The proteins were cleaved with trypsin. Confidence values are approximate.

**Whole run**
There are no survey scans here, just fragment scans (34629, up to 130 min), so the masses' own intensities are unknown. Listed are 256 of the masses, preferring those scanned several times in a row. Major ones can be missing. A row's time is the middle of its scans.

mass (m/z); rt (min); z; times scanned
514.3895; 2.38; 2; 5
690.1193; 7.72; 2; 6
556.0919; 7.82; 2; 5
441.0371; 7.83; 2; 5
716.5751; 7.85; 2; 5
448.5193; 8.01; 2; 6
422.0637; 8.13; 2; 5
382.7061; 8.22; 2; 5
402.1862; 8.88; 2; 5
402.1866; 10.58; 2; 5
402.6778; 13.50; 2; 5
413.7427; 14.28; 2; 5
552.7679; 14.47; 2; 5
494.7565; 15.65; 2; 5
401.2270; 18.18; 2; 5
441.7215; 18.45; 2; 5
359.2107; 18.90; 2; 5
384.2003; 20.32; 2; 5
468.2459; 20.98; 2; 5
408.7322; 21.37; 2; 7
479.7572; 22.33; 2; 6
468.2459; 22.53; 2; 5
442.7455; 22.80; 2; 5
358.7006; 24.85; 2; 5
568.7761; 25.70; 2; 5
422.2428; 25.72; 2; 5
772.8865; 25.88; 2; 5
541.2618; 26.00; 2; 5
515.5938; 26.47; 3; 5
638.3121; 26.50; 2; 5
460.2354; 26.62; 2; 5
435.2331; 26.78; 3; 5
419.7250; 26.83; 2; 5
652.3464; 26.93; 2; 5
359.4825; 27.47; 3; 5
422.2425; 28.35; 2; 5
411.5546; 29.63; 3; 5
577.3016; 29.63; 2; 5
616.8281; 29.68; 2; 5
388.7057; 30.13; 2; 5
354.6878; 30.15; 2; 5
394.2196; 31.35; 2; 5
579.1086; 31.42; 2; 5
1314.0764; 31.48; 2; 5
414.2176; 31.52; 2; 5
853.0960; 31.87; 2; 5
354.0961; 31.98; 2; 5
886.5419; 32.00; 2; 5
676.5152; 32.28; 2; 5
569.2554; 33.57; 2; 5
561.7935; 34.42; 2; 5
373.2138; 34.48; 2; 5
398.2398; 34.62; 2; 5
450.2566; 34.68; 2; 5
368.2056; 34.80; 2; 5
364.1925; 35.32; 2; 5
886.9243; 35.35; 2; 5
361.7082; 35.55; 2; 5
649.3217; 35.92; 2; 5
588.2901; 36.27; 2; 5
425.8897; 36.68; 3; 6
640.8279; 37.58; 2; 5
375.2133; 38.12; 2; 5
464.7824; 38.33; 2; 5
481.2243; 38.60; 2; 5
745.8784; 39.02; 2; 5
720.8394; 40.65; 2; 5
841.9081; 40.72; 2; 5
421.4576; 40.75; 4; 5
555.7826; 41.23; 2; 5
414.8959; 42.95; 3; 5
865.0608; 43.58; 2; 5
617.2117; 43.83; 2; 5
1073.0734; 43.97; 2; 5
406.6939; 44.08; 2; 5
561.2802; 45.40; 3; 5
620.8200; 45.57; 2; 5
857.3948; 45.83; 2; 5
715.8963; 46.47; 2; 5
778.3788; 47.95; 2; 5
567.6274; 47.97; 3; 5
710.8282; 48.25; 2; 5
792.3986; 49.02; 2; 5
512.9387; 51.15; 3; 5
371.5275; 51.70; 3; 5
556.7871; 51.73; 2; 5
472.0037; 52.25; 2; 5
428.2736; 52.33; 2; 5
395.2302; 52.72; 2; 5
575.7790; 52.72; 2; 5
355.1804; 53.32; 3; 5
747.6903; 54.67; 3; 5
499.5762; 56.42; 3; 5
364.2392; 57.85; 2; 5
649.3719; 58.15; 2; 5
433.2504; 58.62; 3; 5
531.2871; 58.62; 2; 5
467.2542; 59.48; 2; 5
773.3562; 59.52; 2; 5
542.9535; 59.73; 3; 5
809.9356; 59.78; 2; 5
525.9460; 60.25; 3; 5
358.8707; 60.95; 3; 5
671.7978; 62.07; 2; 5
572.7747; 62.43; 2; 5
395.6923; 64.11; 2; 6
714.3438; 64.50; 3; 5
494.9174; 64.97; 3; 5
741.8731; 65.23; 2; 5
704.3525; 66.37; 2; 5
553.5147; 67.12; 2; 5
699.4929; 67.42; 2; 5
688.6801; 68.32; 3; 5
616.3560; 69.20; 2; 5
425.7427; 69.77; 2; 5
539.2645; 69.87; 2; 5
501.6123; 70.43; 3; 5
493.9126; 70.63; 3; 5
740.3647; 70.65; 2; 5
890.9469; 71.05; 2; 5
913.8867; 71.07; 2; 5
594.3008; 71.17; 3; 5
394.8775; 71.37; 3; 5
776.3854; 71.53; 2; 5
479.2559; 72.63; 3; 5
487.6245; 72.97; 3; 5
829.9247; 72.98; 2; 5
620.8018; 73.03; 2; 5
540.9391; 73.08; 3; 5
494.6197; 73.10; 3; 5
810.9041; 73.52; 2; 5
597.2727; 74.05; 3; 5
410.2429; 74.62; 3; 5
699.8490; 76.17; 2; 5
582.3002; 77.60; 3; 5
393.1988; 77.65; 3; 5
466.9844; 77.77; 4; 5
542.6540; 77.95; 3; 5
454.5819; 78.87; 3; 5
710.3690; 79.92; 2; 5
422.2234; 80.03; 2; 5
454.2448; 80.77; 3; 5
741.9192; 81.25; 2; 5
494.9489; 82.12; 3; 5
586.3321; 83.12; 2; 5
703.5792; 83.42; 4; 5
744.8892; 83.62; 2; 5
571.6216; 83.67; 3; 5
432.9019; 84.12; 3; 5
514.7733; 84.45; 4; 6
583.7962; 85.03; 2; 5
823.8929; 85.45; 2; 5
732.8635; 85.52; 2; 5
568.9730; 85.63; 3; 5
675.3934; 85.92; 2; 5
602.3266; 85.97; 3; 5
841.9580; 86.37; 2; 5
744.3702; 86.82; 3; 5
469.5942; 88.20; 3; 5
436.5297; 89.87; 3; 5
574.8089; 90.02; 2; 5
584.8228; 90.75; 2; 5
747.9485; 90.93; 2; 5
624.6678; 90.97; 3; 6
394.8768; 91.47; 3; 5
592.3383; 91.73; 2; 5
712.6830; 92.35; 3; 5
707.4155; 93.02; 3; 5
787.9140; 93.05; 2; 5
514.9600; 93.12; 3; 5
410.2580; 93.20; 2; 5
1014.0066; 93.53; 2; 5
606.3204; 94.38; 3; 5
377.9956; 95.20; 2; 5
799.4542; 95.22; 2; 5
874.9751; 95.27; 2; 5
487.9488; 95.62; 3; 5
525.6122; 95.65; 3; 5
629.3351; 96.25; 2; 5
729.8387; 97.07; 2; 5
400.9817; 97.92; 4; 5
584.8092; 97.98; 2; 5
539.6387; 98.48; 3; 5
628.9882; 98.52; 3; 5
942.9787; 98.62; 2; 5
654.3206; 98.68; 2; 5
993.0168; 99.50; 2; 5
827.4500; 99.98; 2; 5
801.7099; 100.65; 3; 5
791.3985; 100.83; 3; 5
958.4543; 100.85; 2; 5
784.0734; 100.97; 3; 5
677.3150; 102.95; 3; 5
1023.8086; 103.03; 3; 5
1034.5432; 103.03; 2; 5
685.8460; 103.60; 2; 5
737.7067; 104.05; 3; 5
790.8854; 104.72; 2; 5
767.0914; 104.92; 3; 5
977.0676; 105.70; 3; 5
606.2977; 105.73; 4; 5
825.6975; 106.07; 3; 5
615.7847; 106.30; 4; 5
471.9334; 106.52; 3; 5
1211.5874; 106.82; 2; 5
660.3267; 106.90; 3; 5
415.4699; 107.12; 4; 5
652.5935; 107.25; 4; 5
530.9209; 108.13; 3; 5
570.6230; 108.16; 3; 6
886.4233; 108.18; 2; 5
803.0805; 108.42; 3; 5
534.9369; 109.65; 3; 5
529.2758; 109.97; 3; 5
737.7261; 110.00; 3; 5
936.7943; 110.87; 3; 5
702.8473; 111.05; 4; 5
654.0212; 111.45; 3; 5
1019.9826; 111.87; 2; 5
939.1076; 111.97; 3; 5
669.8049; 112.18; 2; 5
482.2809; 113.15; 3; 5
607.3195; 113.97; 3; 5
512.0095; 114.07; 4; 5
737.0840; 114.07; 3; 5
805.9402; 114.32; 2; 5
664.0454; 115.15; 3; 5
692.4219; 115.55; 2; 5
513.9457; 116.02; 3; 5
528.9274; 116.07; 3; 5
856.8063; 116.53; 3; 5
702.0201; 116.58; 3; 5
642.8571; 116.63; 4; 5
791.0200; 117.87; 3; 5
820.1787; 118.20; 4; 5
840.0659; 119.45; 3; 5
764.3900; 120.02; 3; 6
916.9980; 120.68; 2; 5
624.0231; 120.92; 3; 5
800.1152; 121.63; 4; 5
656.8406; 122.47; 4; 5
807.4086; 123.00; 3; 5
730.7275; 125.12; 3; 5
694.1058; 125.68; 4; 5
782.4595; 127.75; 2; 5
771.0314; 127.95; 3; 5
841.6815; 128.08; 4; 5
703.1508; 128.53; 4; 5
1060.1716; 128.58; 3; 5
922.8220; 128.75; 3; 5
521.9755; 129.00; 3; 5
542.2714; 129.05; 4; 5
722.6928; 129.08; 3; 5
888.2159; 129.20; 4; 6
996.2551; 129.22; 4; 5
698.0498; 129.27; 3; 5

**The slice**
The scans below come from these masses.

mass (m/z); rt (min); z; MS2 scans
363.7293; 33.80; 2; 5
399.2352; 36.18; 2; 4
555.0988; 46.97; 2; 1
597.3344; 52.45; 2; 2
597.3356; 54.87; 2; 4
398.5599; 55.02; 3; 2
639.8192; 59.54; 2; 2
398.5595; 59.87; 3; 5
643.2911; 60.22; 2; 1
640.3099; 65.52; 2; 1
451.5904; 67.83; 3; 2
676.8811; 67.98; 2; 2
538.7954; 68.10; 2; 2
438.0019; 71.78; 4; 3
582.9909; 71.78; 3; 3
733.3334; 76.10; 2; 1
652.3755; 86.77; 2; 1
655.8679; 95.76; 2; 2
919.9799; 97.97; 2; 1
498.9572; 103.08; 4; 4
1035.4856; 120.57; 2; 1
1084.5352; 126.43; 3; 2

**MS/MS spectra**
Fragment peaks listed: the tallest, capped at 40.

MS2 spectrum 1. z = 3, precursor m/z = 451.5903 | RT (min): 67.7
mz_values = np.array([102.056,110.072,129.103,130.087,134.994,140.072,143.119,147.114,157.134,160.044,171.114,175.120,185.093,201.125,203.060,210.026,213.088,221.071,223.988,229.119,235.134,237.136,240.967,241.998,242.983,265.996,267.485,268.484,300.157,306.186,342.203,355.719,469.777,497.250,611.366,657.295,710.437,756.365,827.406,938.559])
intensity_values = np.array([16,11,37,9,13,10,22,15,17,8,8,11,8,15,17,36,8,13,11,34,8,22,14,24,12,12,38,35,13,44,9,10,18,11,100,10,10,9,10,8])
Ions assigned: 102.06 = a1 | 175.12 = y1 | 213.09 = b2-H2O | 300.16 = internal-AID | 306.19 = y5^2 | 342.20 = internal-IDL | 355.72 = y6^2 | 469.78 = y8^2 | 611.37 = y5 | 710.44 = y6
First choice: ETAIDLVPNKPR
P(correct): 90%
Close rivals: nothing close

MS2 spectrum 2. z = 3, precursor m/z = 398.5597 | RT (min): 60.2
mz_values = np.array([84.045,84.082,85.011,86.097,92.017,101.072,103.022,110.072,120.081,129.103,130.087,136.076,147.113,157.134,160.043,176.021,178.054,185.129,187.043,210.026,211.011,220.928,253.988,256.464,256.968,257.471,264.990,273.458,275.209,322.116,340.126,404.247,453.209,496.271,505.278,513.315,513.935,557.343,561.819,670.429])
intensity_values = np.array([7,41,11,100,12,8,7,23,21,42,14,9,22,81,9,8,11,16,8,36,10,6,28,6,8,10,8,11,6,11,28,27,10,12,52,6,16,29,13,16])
Ions assigned: 84.05 = imm Q-NH3 | 84.08 = imm K-NH3 | 86.10 = imm L/I | 101.07 = imm Q | 110.07 = imm H | 129.10 = y1-H2O | 130.09 = y1-NH3 | 147.11 = y1 | 157.13 = a2 | 185.13 = b2 | 275.21 = y2 | 322.12 = internal-SDH-H2O | 340.13 = internal-SDH | 404.25 = y7^2 | 453.21 = internal-LSDH | 496.27 = y9-H2O^2 | 505.28 = y9^2 | 557.34 = y5 | 561.82 = y10^2 | 670.43 = y6
First choice: ALSDHIGPQKK
P(correct): 99%
Close rivals: nothing close

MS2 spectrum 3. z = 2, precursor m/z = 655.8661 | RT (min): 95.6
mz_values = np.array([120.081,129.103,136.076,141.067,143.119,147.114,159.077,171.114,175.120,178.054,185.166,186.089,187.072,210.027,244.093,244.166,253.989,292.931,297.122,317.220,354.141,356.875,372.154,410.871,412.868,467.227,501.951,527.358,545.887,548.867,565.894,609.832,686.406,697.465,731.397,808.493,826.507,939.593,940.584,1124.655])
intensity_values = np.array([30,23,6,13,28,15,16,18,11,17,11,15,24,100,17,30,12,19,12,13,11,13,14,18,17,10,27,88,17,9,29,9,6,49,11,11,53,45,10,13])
Ions assigned: 129.10 = y1-H2O | 143.12 = internal-GI-CO | 147.11 = y1 | 159.08 = a2 | 171.11 = internal-GI | 186.09 = internal-GGA | 187.07 = b2 | 244.09 = b3 | 317.22 = y3 | 354.14 = b5-H2O | 372.15 = b5 | 467.23 = b6-H2O | 527.36 = y5 | 697.47 = y7 | 808.49 = y8-H2O | 826.51 = y8 | 939.59 = y9
First choice: GEGGALEGIPLGIK
P(correct): 90%
Close rivals: nothing close

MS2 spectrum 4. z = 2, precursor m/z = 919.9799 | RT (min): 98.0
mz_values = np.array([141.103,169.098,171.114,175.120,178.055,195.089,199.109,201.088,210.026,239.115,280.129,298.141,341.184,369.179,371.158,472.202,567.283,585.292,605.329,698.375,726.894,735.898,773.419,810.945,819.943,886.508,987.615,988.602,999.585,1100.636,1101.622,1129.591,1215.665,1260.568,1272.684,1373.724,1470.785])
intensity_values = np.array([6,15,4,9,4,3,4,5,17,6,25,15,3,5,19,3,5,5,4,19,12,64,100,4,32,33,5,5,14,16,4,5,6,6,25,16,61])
Ions assigned: 141.10 = internal-AP-CO | 169.10 = internal-AP | 171.11 = internal-PT-CO | 175.12 = y1 | 199.11 = internal-PT | 201.09 = b2 | 280.13 = b3-H2O | 298.14 = b3 | 341.18 = a4 | 369.18 = b4 | 371.16 = internal-PTGD | 567.28 = b6 | 585.29 = internal-PTGDTL | 605.33 = y5 | 726.89 = y14-H2O^2 | 735.90 = y14^2 | 773.42 = y7 | 810.95 = y16-H2O^2 | 819.94 = y16^2 | 886.51 = y8 | 999.59 = y9 | 1100.64 = y10 | 1215.67 = y11 | 1272.68 = y12 | 1373.72 = y13 | 1470.79 = y14
First choice: EAPAPTGDTLLPASLTER
P(correct): 99%
Close rivals: nothing close

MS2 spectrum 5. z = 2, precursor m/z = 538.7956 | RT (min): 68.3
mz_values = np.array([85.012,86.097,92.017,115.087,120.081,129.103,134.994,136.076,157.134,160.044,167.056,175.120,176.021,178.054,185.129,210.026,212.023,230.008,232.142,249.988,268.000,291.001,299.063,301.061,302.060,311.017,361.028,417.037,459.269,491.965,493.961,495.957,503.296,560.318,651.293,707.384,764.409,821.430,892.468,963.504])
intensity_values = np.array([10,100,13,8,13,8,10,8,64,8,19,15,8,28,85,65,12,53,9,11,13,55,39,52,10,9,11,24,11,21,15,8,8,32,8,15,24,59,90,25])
Ions assigned: 86.10 = imm L/I | 120.08 = imm F | 157.13 = a2 | 175.12 = y1 | 185.13 = b2 | 232.14 = y2 | 459.27 = y4 | 560.32 = y5 | 707.38 = y6 | 764.41 = y7 | 821.43 = y8 | 892.47 = y9 | 963.50 = y10
First choice: LAAGGFTNLGR
P(correct): 99%
Close rivals: nothing close

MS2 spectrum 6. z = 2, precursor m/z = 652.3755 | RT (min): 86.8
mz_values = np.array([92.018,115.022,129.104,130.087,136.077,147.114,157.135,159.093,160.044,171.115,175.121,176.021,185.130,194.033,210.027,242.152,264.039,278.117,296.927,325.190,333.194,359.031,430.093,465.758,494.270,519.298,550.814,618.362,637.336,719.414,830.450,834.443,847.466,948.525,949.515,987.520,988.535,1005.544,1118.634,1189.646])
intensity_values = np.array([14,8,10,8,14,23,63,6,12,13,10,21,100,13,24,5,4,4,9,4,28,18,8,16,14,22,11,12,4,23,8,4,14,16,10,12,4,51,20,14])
Ions assigned: -
First choice: no reliable match

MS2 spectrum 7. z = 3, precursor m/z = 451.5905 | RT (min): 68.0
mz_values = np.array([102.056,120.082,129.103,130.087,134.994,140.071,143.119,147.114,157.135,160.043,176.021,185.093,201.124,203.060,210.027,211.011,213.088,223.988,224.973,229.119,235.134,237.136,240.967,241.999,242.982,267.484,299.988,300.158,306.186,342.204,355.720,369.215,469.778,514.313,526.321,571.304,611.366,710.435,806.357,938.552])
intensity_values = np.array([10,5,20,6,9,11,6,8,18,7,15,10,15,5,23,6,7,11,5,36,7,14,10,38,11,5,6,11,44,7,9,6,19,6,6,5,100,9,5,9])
Same precursor as scan 1 and at about the same time. The peaks in common include that scan's y5, y5^2, y6, y6^2 and y8^2.
Ions assigned: 102.06 = a1 | 213.09 = b2-H2O | 300.16 = internal-AID | 306.19 = y5^2 | 342.20 = internal-IDL | 355.72 = y6^2 | 469.78 = y8^2 | 514.31 = y4 | 526.32 = y9^2 | 611.37 = y5 | 710.44 = y6 | 938.55 = y8
First choice: ETAIDLVPNKPR
P(correct): 90%
Close rivals: nothing close

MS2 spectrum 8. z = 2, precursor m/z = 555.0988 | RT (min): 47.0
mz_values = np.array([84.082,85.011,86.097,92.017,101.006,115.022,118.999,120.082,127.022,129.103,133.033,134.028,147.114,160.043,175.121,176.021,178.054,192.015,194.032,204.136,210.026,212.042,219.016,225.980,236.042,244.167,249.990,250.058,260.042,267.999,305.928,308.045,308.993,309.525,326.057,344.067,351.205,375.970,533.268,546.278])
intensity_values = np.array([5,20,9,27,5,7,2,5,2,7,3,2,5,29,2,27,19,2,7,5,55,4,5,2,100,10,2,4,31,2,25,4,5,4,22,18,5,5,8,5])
Ions assigned: -
First choice: not identified

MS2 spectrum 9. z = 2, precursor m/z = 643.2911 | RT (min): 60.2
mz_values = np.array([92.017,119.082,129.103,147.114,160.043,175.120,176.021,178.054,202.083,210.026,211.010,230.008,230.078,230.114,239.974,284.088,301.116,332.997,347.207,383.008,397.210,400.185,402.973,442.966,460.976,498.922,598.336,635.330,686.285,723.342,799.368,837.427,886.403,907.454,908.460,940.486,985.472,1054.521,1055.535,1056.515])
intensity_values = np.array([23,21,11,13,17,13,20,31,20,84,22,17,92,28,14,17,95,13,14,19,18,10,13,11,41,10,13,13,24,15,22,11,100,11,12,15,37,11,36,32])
Ions assigned: 129.10 = y1-H2O | 147.11 = y1 | 202.08 = a2 | 230.08 = b2 | 284.09 = b3-NH3 | 301.12 = b3 | 397.21 = y3 | 400.19 = b4 | 686.29 = y5 | 799.37 = y6 | 886.40 = y7 | 985.47 = y8 | 1056.52 = y9
First choice: NDAVSLC(cam)ESYK
P(correct): 99%
Close rivals: nothing close

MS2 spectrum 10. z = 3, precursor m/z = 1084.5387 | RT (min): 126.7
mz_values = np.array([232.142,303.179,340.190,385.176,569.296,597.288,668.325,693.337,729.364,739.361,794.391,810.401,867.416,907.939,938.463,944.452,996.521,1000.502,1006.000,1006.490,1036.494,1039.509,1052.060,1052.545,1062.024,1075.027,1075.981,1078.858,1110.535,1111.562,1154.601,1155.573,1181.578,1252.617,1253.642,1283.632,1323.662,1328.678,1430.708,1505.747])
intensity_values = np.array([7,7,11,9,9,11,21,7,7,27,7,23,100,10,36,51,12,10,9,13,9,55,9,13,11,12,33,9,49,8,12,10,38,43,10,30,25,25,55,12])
Ions assigned: 232.14 = y2 | 303.18 = y3 | 340.19 = internal-PIE | 385.18 = internal-PSEA | 569.30 = b11-NH3^2 | 597.29 = y5 | 668.33 = y6 | 729.36 = b7 | 739.36 = y7 | 810.40 = y8 | 867.42 = y9 | 907.94 = b17^2 | 938.46 = y10 | 944.45 = b9 | 1039.51 = y11 | 1062.02 = b21-H2O^2 | 1110.54 = y12 | 1154.60 = b11 | 1181.58 = y13 | 1252.62 = y14 | 1283.63 = b12 | 1323.66 = y15 | 1430.71 = b13
First choice: TLRDGDASQPIEFPSEAIAAAATAGAAAMYAGR selected as M+1
P(correct): 90%
Close rivals: nothing close

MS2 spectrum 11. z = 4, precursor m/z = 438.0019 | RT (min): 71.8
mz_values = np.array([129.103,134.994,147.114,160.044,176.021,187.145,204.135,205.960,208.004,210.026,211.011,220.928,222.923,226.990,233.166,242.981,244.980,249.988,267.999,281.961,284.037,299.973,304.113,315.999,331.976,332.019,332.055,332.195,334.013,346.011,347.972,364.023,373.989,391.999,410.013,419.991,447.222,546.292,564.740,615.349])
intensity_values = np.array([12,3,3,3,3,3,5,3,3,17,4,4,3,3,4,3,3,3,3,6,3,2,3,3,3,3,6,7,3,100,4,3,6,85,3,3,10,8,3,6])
Ions assigned: 129.10 = y1-H2O | 147.11 = y1 | 204.14 = y2 | 332.20 = y4 | 447.22 = y5 | 546.29 = y6
First choice: KVSISKENTTIVDGAGK selected as M+2
P(correct): 75%
Close rivals: none of these (25%)

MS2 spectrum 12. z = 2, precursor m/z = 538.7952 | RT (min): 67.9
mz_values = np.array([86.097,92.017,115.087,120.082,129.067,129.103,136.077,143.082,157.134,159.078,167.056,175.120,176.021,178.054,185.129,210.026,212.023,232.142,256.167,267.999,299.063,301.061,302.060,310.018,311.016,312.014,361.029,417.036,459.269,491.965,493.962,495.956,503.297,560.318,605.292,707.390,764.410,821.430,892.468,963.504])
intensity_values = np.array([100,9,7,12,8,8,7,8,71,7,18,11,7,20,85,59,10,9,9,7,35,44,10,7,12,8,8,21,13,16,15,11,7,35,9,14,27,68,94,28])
Same precursor as scan 5 and at about the same time. Recurring here: scan 5's y2, y4, y5, y6, y7, y8, y9 and y10.
Ions assigned: 86.10 = imm L/I | 115.09 = internal-AA-CO | 120.08 = imm F | 129.07 = internal-AG | 143.08 = internal-AA | 157.13 = a2 | 175.12 = y1 | 185.13 = b2 | 232.14 = y2 | 256.17 = b3 | 459.27 = y4 | 560.32 = y5 | 707.39 = y6 | 764.41 = y7 | 821.43 = y8 | 892.47 = y9 | 963.50 = y10
First choice: LAAGGFTNLGR
P(correct): 99%
Close rivals: nothing close

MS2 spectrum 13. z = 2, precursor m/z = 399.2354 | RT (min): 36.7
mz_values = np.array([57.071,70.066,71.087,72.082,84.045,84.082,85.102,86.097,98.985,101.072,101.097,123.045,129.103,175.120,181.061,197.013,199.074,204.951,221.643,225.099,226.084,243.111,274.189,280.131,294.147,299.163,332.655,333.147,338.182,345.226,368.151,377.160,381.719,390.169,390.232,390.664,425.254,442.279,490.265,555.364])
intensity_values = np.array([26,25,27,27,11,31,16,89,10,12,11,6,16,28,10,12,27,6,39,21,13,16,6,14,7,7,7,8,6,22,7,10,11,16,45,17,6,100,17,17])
Ions assigned: 70.07 = imm P | 72.08 = imm V | 84.05 = imm Q-NH3 | 86.10 = imm L/I | 101.07 = a1 | 175.12 = y1 | 221.64 = y4^2 | 225.10 = b2-H2O | 226.08 = b2-NH3 | 243.11 = b2 | 274.19 = y2 | 338.18 = b3-H2O | 345.23 = y3 | 390.23 = precursor-H2O^2 | 425.25 = y4-NH3 | 442.28 = y4 | 555.36 = y5
First choice: QNLPAVR
P(correct): 99%
Close rivals: nothing close

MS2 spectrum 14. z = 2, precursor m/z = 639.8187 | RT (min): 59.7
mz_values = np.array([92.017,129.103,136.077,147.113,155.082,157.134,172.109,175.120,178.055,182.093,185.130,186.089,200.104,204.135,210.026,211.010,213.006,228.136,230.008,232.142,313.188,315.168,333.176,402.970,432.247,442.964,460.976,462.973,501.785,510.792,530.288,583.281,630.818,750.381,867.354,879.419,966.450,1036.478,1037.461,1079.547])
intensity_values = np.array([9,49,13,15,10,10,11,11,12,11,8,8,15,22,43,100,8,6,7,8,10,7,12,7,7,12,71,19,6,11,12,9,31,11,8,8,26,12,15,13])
Ions assigned: 129.10 = y1-H2O | 147.11 = y1 | 172.11 = a2 | 182.09 = b2-H2O | 200.10 = b2 | 204.14 = y2 | 313.19 = b3 | 315.17 = y3-H2O | 333.18 = y3 | 432.25 = y4 | 630.82 = precursor-H2O^2 | 750.38 = y7 | 879.42 = y8 | 966.45 = y9 | 1079.55 = y10
First choice: QALSENGFVEGK
P(correct): 99%
Close rivals: nothing close

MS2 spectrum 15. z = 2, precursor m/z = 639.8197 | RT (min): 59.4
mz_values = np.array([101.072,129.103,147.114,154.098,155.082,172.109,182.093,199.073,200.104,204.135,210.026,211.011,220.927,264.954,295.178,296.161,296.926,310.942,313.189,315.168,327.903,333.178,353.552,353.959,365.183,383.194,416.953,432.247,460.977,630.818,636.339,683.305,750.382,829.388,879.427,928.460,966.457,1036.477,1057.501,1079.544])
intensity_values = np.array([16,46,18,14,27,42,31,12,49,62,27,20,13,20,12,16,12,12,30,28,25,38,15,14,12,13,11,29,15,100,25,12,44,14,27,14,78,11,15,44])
Same precursor as scan 14 and at about the same time. Shared peaks include scan 14's y1, y2, y3, y4, y7, y8, y9 and y10.
Ions assigned: 101.07 = a1 | 129.10 = y1-H2O | 147.11 = y1 | 172.11 = a2 | 182.09 = b2-H2O | 200.10 = b2 | 204.14 = y2 | 295.18 = b3-H2O | 296.16 = b3-NH3 | 313.19 = b3 | 315.17 = y3-H2O | 333.18 = y3 | 383.19 = b4-NH3 | 432.25 = y4 | 630.82 = precursor-H2O^2 | 636.34 = y6 | 683.31 = b7-NH3 | 750.38 = y7 | 829.39 = b8-H2O | 879.43 = y8 | 928.46 = b9-H2O | 966.46 = y9 | 1057.50 = b10-H2O | 1079.54 = y10
First choice: QALSENGFVEGK
P(correct): 99%
Close rivals: nothing close

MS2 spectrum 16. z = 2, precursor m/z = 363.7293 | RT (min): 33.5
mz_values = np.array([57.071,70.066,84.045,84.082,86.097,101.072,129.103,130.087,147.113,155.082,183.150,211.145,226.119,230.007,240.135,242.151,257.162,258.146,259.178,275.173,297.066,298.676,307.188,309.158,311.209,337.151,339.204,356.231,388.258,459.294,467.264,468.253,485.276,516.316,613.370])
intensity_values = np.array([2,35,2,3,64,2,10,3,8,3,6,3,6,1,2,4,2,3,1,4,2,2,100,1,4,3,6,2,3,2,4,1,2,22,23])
Ions assigned: 70.07 = imm P | 84.05 = imm Q-NH3 | 84.08 = imm K-NH3 | 86.10 = imm L/I | 101.07 = imm Q | 129.10 = y1-H2O | 130.09 = y1-NH3 | 147.11 = y1 | 155.08 = internal-PG | 183.15 = a2 | 211.15 = b2 | 226.12 = internal-PGA | 242.15 = internal-LQ | 257.16 = y2-H2O | 258.15 = y2-NH3 | 275.17 = y2 | 298.68 = y6-NH3^2 | 307.19 = y6^2 | 311.21 = a4 | 339.20 = b4 | 388.26 = y3 | 459.29 = y4 | 467.26 = internal-PGALQ | 516.32 = y5 | 613.37 = y6
First choice: LPGALQK
P(correct): 99%
Close rivals: nothing close

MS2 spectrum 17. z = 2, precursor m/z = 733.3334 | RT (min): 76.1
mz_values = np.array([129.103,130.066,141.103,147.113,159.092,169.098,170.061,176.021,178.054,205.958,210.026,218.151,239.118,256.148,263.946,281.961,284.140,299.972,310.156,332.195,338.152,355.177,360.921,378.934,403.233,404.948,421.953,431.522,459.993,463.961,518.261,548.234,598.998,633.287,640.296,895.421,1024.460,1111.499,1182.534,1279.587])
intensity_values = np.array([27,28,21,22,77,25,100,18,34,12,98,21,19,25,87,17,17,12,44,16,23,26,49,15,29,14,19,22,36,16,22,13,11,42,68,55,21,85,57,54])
Ions assigned: 129.10 = y1-H2O | 141.10 = internal-PA-CO | 147.11 = y1 | 159.09 = imm W | 169.10 = internal-PA | 218.15 = y2 | 256.15 = a2 | 284.14 = b2 | 332.20 = y3 | 355.18 = b3 | 403.23 = y4 | 518.26 = y5 | 548.23 = internal-PASEY | 633.29 = y6 | 640.30 = y12^2 | 895.42 = y8 | 1024.46 = y9 | 1111.50 = y10 | 1182.53 = y11 | 1279.59 = y12
First choice: WPASEYVDDANAK
P(correct): 99%
Close rivals: nothing close

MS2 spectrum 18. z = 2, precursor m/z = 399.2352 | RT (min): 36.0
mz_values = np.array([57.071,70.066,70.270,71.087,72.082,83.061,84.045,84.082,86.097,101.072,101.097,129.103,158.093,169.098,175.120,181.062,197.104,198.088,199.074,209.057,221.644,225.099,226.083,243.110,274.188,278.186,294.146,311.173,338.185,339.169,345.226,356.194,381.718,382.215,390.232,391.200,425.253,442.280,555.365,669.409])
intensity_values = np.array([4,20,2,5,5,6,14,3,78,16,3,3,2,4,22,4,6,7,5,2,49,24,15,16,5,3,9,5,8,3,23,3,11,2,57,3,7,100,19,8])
Same precursor as scan 13. The peaks in common include that scan's b2, y1, y2, y3, y4, y4^2 and y5.
Ions assigned: 70.07 = imm P | 72.08 = imm V | 84.05 = imm Q-NH3 | 86.10 = imm L/I | 101.07 = a1 | 158.09 = y1-NH3 | 169.10 = internal-PA | 175.12 = y1 | 221.64 = y4^2 | 225.10 = b2-H2O | 226.08 = b2-NH3 | 243.11 = b2 | 274.19 = y2 | 278.19 = y5^2 | 338.19 = b3-H2O | 339.17 = b3-NH3 | 345.23 = y3 | 356.19 = b3 | 390.23 = precursor-H2O^2 | 425.25 = y4-NH3 | 442.28 = y4 | 555.37 = y5 | 669.41 = y6
First choice: QNLPAVR
P(correct): 99%
Close rivals: nothing close

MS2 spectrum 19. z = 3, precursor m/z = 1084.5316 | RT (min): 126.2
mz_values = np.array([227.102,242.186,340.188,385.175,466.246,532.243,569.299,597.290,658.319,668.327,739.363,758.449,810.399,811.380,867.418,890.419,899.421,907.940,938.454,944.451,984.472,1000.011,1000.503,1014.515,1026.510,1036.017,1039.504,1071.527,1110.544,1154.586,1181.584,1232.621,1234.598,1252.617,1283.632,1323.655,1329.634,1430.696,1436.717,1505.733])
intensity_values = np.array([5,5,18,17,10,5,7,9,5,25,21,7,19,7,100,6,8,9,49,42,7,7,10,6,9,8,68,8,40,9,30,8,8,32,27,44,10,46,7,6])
Ions assigned: 340.19 = internal-PIE | 385.18 = internal-PSEA | 466.25 = y4 | 569.30 = internal-PSEAIA | 597.29 = y5 | 658.32 = b6 | 668.33 = y6 | 739.36 = y7 | 810.40 = y8 | 867.42 = y9 | 899.42 = b17-NH3^2 | 907.94 = b17^2 | 938.45 = y10 | 944.45 = b9 | 1000.01 = b19^2 | 1026.51 = b20-H2O^2 | 1039.50 = y11 | 1110.54 = y12 | 1154.59 = b11 | 1181.58 = y13 | 1234.60 = y14-H2O | 1252.62 = y14 | 1283.63 = b12 | 1323.66 = y15 | 1430.70 = b13
First choice: TLRDGDASQPIEFPSEAIAAAATAGAAAMYAGR selected as M+1
P(correct): 99%
Close rivals: nothing close

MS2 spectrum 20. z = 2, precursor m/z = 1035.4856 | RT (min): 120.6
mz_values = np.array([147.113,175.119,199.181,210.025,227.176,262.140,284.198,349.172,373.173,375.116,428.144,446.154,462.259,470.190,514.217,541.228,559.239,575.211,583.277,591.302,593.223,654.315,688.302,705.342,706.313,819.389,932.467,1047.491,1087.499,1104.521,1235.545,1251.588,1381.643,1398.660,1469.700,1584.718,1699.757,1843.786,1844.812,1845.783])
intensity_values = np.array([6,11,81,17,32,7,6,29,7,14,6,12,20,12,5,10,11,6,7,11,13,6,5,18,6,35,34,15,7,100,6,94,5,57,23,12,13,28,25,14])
Ions assigned: 147.11 = y1 | 199.18 = a2 | 227.18 = b2 | 262.14 = y2 | 284.20 = b3 | 349.17 = y3 | 373.17 = internal-IGSD | 375.12 = internal-GSDD | 462.26 = y4 | 583.28 = b6-H2O | 591.30 = y5 | 654.32 = b7-H2O | 705.34 = y6 | 819.39 = b8 | 932.47 = y8 | 1047.49 = y9 | 1087.50 = y10-NH3 | 1104.52 = y10 | 1251.59 = b12 | 1381.64 = y12-NH3 | 1398.66 = y12 | 1469.70 = y13 | 1584.72 = y14 | 1699.76 = y15 | 1843.79 = y17
First choice: LIGSDDAFFGDLNNELSDK
P(correct): 99%
Close rivals: nothing close

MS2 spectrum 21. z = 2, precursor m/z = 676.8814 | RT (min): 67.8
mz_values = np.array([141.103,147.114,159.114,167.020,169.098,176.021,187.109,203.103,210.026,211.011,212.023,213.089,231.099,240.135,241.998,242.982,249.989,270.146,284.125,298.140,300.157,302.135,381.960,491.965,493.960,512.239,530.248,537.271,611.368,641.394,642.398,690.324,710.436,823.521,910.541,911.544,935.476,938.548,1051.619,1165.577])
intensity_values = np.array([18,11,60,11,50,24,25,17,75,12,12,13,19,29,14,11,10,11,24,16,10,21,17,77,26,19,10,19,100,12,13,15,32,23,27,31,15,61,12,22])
The same neutral mass as scan 7, in a different charge state and at about the same time. Shared peaks include scan 7's y5, y6 and y8.
Ions assigned: 203.10 = a2 | 213.09 = b2-H2O | 231.10 = b2 | 284.13 = b3-H2O | 300.16 = internal-AID | 302.14 = b3 | 512.24 = b5-H2O | 530.25 = b5 | 611.37 = y5 | 710.44 = y6 | 823.52 = y7 | 938.55 = y8
First choice: ETAIDLVPNKPR
P(correct): 99%
Close rivals: nothing close

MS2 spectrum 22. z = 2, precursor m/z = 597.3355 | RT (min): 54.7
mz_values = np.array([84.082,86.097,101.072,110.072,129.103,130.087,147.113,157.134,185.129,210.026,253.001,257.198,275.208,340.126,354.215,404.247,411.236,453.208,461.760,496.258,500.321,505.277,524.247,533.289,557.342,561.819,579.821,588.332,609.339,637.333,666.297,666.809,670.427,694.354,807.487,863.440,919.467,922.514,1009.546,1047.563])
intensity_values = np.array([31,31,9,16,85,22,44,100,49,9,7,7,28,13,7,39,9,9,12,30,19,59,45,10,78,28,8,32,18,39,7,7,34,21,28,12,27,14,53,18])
Same neutral mass as scan 2, at another charge, but 6 min earlier. Shared peaks include scan 2's b2, y1, y2, y5, y6, y7^2, y9^2 and y10^2.
Ions assigned: 84.08 = imm K-NH3 | 86.10 = imm L/I | 101.07 = imm Q | 110.07 = imm H | 129.10 = y1-H2O | 130.09 = y1-NH3 | 147.11 = y1 | 157.13 = a2 | 185.13 = b2 | 257.20 = y2-H2O | 275.21 = y2 | 340.13 = internal-SDH | 354.22 = internal-PQK | 404.25 = y7^2 | 411.24 = internal-GPQK | 453.21 = internal-LSDH | 461.76 = y8^2 | 500.32 = y4 | 505.28 = y9^2 | 524.25 = b5 | 557.34 = y5 | 561.82 = y10^2 | 588.33 = precursor-H2O^2 | 609.34 = a6 | 637.33 = b6 | 670.43 = y6 | 694.35 = b7 | 807.49 = y7 | 919.47 = b9 | 922.51 = y8 | 1009.55 = y9 | 1047.56 = b10
First choice: ALSDHIGPQKK
P(correct): 99%
Close rivals: nothing close

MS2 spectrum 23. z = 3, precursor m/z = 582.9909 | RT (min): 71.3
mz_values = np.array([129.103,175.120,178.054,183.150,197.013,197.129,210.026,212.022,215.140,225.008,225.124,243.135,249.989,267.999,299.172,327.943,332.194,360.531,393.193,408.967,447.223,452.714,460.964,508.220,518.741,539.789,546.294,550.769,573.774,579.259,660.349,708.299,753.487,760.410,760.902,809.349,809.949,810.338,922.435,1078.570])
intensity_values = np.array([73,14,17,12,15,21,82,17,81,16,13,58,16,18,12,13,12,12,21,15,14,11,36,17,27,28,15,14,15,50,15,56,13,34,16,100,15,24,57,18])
Ions assigned: 129.10 = y1-H2O | 332.19 = y4 | 447.22 = y5 | 546.29 = y6 | 660.35 = y13^2 | 760.41 = y8 | 809.95 = y16^2
First choice: KVSISKENTTIVDGAGK
P(correct): 90%
Close rivals: nothing close
Likely co-fragmented peptide: ELLTEADMSR, 2+, precursor 582.78. Ions: 175.12 = y1 | 243.14 = b2 | 393.19 = y3 | 508.22 = y4 | 579.26 = y5 | 708.30 = y6 | 809.35 = y7 | 922.44 = y8

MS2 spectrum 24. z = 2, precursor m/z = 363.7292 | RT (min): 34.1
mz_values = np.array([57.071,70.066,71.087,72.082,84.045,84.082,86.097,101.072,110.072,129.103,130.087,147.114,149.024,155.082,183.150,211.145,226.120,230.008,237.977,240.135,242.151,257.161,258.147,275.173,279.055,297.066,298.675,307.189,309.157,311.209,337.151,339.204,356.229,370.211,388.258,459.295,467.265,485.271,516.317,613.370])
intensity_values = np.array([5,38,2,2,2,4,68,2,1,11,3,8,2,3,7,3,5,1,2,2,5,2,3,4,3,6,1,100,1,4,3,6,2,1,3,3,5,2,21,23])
Same precursor as scan 16. The peaks in common include scan 16's b4, y1, y2, y3, y4, y5, y6 and y6^2.
Ions assigned: 70.07 = imm P | 84.05 = imm Q-NH3 | 84.08 = imm K-NH3 | 86.10 = imm L/I | 101.07 = imm Q | 129.10 = y1-H2O | 130.09 = y1-NH3 | 147.11 = y1 | 155.08 = internal-PG | 183.15 = a2 | 211.15 = b2 | 226.12 = internal-PGA | 242.15 = internal-LQ | 257.16 = y2-H2O | 258.15 = y2-NH3 | 275.17 = y2 | 298.68 = y6-NH3^2 | 307.19 = y6^2 | 311.21 = a4 | 339.20 = b4 | 370.21 = internal-GALQ | 388.26 = y3 | 459.30 = y4 | 467.27 = internal-PGALQ | 516.32 = y5 | 613.37 = y6
First choice: LPGALQK
P(correct): 99%
Close rivals: nothing close

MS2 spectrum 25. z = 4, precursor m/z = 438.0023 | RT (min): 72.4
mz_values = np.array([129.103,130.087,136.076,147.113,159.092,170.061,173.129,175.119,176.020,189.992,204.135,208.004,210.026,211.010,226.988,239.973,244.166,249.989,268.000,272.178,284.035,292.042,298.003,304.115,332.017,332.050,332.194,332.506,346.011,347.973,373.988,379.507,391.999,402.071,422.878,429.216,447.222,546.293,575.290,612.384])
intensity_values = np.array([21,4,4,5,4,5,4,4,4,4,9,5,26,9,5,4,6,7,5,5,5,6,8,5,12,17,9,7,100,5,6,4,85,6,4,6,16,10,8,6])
Ions assigned: 129.10 = y1-H2O | 130.09 = y1-NH3 | 147.11 = y1 | 204.14 = y2 | 332.19 = y4 | 447.22 = y5 | 546.29 = y6
First choice: KVSISKENTTIVDGAGK selected as M+2
P(correct): 80%
Close rivals: none of these (20%)

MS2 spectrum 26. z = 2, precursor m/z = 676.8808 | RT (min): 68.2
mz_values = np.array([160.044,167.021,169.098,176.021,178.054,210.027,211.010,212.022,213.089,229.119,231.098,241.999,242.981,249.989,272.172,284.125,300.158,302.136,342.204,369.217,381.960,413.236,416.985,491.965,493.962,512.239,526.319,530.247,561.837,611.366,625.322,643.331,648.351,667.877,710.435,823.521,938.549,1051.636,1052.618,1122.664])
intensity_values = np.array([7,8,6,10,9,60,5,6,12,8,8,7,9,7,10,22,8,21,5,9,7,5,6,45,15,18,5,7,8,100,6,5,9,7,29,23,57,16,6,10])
The same precursor as scan 21 and at about the same time. The peaks in common include that scan's b2, b3, b5, y5, y6, y7 and y8.
Ions assigned: 213.09 = b2-H2O | 229.12 = internal-ID | 231.10 = b2 | 272.17 = y2 | 284.13 = b3-H2O | 300.16 = internal-AID | 302.14 = b3 | 342.20 = internal-IDL | 512.24 = b5-H2O | 526.32 = y9^2 | 530.25 = b5 | 561.84 = y10^2 | 611.37 = y5 | 625.32 = b6-H2O | 643.33 = b6 | 667.88 = precursor-H2O^2 | 710.44 = y6 | 823.52 = y7 | 938.55 = y8 | 1051.64 = y9 | 1122.66 = y10
First choice: ETAIDLVPNKPR
P(correct): 99%
Close rivals: nothing close

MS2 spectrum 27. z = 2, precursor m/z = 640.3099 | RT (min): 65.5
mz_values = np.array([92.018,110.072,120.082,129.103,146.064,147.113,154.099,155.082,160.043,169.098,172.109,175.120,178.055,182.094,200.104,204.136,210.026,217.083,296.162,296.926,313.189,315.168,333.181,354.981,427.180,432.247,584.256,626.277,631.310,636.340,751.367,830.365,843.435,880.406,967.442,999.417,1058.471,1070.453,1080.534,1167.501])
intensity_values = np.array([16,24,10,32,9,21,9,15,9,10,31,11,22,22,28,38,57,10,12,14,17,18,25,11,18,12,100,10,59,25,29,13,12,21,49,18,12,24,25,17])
Compared with scan 15, the neutral mass is about 0.98 Da heavier. The peaks in common include scan 15's b2, b3, y1, y2, y3, y4 and y6. Moved by the same mass: scan 15's y7 to 751.37, y8 to 880.41, y9 to 967.44, y10 to 1080.53.
Ions assigned: 120.08 = imm F | 129.10 = y1-H2O | 147.11 = y1 | 172.11 = a2 | 182.09 = b2-H2O | 200.10 = b2 | 204.14 = y2 | 217.08 = internal-SE | 296.16 = b3-NH3 | 313.19 = b3 | 315.17 = y3-H2O | 333.18 = y3 | 432.25 = y4 | 626.28 = b6-H2O | 631.31 = precursor-H2O^2 | 636.34 = y6 | 751.37 = y7 | 830.37 = b8-H2O | 880.41 = y8 | 967.44 = y9 | 1080.53 = y10
First choice: QALSEN(deam)GFVEGK
P(correct): 99%
Close rivals: nothing close

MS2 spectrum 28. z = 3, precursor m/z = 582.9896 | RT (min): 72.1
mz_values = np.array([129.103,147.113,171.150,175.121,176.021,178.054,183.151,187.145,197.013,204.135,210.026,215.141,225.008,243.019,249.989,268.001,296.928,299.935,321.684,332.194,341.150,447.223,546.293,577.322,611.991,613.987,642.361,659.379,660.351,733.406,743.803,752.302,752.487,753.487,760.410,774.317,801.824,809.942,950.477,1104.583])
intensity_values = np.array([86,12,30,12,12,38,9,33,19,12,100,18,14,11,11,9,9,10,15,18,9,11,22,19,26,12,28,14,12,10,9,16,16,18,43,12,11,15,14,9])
Same precursor as scan 23. The peaks in common include that scan's y4, y5, y6, y8, y13^2 and y16^2.
Ions assigned: 129.10 = y1-H2O | 147.11 = y1 | 204.14 = y2 | 321.68 = y7-NH3^2 | 332.19 = y4 | 447.22 = y5 | 546.29 = y6 | 577.32 = precursor-NH3^3 | 642.36 = b12-NH3^2 | 659.38 = y7 | 660.35 = y13^2 | 760.41 = y8 | 809.94 = y16^2 | 1104.58 = y11
First choice: KVSISKENTTIVDGAGK
P(correct): 99%
Close rivals: nothing close

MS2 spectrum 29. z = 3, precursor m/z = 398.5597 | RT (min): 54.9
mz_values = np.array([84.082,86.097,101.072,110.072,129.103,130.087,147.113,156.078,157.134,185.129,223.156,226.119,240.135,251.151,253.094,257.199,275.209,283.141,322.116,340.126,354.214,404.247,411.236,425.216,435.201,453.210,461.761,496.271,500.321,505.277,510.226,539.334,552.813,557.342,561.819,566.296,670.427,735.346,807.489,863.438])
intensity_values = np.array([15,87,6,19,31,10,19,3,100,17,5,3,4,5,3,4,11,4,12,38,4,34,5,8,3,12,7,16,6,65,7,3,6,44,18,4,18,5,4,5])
The same precursor as scan 2, but 5 min earlier. Shared peaks include scan 2's b2, y1, y2, y5, y6, y7^2, y9^2 and y10^2.
Ions assigned: 84.08 = imm K-NH3 | 86.10 = imm L/I | 101.07 = imm Q | 110.07 = imm H | 129.10 = y1-H2O | 130.09 = y1-NH3 | 147.11 = y1 | 157.13 = a2 | 185.13 = b2 | 223.16 = internal-HI-CO | 226.12 = internal-PQ | 251.15 = internal-HI | 253.09 = internal-DH | 257.20 = y2-H2O | 275.21 = y2 | 283.14 = internal-GPQ | 322.12 = internal-SDH-H2O | 340.13 = internal-SDH | 354.21 = internal-PQK | 404.25 = y7^2 | 411.24 = internal-GPQK | 453.21 = internal-LSDH | 461.76 = y8^2 | 496.27 = y9-H2O^2 | 500.32 = y4 | 505.28 = y9^2 | 552.81 = y10-H2O^2 | 557.34 = y5 | 561.82 = y10^2 | 670.43 = y6 | 807.49 = y7
First choice: ALSDHIGPQKK
P(correct): 99%
Close rivals: nothing close

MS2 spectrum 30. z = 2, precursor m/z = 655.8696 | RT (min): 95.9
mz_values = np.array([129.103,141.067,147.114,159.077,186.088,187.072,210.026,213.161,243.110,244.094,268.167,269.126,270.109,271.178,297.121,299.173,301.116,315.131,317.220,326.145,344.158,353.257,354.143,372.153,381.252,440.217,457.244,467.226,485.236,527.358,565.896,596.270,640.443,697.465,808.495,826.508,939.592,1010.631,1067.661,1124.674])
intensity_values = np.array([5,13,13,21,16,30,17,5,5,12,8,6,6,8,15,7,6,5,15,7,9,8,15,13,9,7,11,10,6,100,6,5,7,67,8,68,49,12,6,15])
Same precursor as scan 3 and at about the same time. The peaks in common include scan 3's b3, b5, y1, y3, y5, y7, y8 and y9.
Ions assigned: 129.10 = y1-H2O | 147.11 = y1 | 159.08 = a2 | 186.09 = internal-GGA | 187.07 = b2 | 244.09 = b3 | 268.17 = internal-GIP | 299.17 = internal-GGAL | 301.12 = b4 | 315.13 = internal-EGGA | 317.22 = y3 | 344.16 = a5 | 354.14 = b5-H2O | 372.15 = b5 | 381.25 = internal-GIPL | 457.24 = a6 | 467.23 = b6-H2O | 485.24 = b6 | 527.36 = y5 | 596.27 = b7-H2O | 640.44 = y6 | 697.47 = y7 | 808.50 = y8-H2O | 826.51 = y8 | 939.59 = y9 | 1010.63 = y10 | 1067.66 = y11 | 1124.67 = y12
First choice: GEGGALEGIPLGIK
P(correct): 99%
Close rivals: nothing close

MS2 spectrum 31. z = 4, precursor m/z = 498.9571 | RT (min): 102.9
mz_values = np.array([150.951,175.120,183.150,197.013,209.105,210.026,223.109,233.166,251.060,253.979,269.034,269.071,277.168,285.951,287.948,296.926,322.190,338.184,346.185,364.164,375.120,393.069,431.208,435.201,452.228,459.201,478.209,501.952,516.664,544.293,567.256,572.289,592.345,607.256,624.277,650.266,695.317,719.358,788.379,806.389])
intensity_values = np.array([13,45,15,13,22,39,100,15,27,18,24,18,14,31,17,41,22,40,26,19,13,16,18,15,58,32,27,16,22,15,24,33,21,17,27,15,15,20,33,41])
Ions assigned: -
First choice: none found

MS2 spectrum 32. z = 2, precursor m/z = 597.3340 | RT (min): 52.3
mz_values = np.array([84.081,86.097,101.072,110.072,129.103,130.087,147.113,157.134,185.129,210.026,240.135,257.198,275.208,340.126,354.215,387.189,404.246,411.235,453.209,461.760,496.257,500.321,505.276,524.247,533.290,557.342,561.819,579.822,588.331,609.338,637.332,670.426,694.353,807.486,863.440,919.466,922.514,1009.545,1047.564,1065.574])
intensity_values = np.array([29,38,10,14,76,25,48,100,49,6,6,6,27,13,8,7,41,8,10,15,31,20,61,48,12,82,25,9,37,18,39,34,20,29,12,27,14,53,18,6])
The same precursor as scan 22, but 2 min earlier. The peaks in common include that scan's y6, y7, y7^2, y8, y8^2, y9, y9^2 and y10^2.
Ions assigned: 84.08 = imm K-NH3 | 86.10 = imm L/I | 101.07 = imm Q | 110.07 = imm H | 129.10 = y1-H2O | 130.09 = y1-NH3 | 147.11 = y1 | 157.13 = a2 | 185.13 = b2 | 257.20 = y2-H2O | 275.21 = y2 | 340.13 = internal-SDH | 354.22 = internal-PQK | 387.19 = b4 | 404.25 = y7^2 | 411.24 = internal-GPQK | 453.21 = internal-LSDH | 461.76 = y8^2 | 496.26 = a5 | 500.32 = y4 | 505.28 = y9^2 | 524.25 = b5 | 557.34 = y5 | 561.82 = y10^2 | 588.33 = precursor-H2O^2 | 609.34 = a6 | 637.33 = b6 | 670.43 = y6 | 694.35 = b7 | 807.49 = y7 | 919.47 = b9 | 922.51 = y8 | 1009.55 = y9 | 1047.56 = b10
First choice: ALSDHIGPQKK
P(correct): 99%
Close rivals: nothing close

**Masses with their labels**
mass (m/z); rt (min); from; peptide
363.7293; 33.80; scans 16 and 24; LPGALQK
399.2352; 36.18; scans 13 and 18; QNLPAVR
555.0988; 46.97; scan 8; unknown
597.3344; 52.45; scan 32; ALSDHIGPQKK
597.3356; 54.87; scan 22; ALSDHIGPQKK
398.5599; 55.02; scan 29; ALSDHIGPQKK
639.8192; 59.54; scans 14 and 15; QALSENGFVEGK
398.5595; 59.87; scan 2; ALSDHIGPQKK
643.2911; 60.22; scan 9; NDAVSLC(cam)ESYK
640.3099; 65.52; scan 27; QALSEN(deam)GFVEGK
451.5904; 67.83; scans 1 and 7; ETAIDLVPNKPR
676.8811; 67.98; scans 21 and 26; ETAIDLVPNKPR
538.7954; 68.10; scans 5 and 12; LAAGGFTNLGR
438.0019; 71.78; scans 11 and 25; KVSISKENTTIVDGAGK selected as M+2 (uncertain)
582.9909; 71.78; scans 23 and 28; KVSISKENTTIVDGAGK
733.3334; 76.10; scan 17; WPASEYVDDANAK
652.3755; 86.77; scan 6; unknown
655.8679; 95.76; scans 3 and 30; GEGGALEGIPLGIK
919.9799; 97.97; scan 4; EAPAPTGDTLLPASLTER
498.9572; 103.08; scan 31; unknown
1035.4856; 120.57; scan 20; LIGSDDAFFGDLNNELSDK
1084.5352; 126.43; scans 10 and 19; TLRDGDASQPIEFPSEAIAAAATAGAAAMYAGR selected as M+1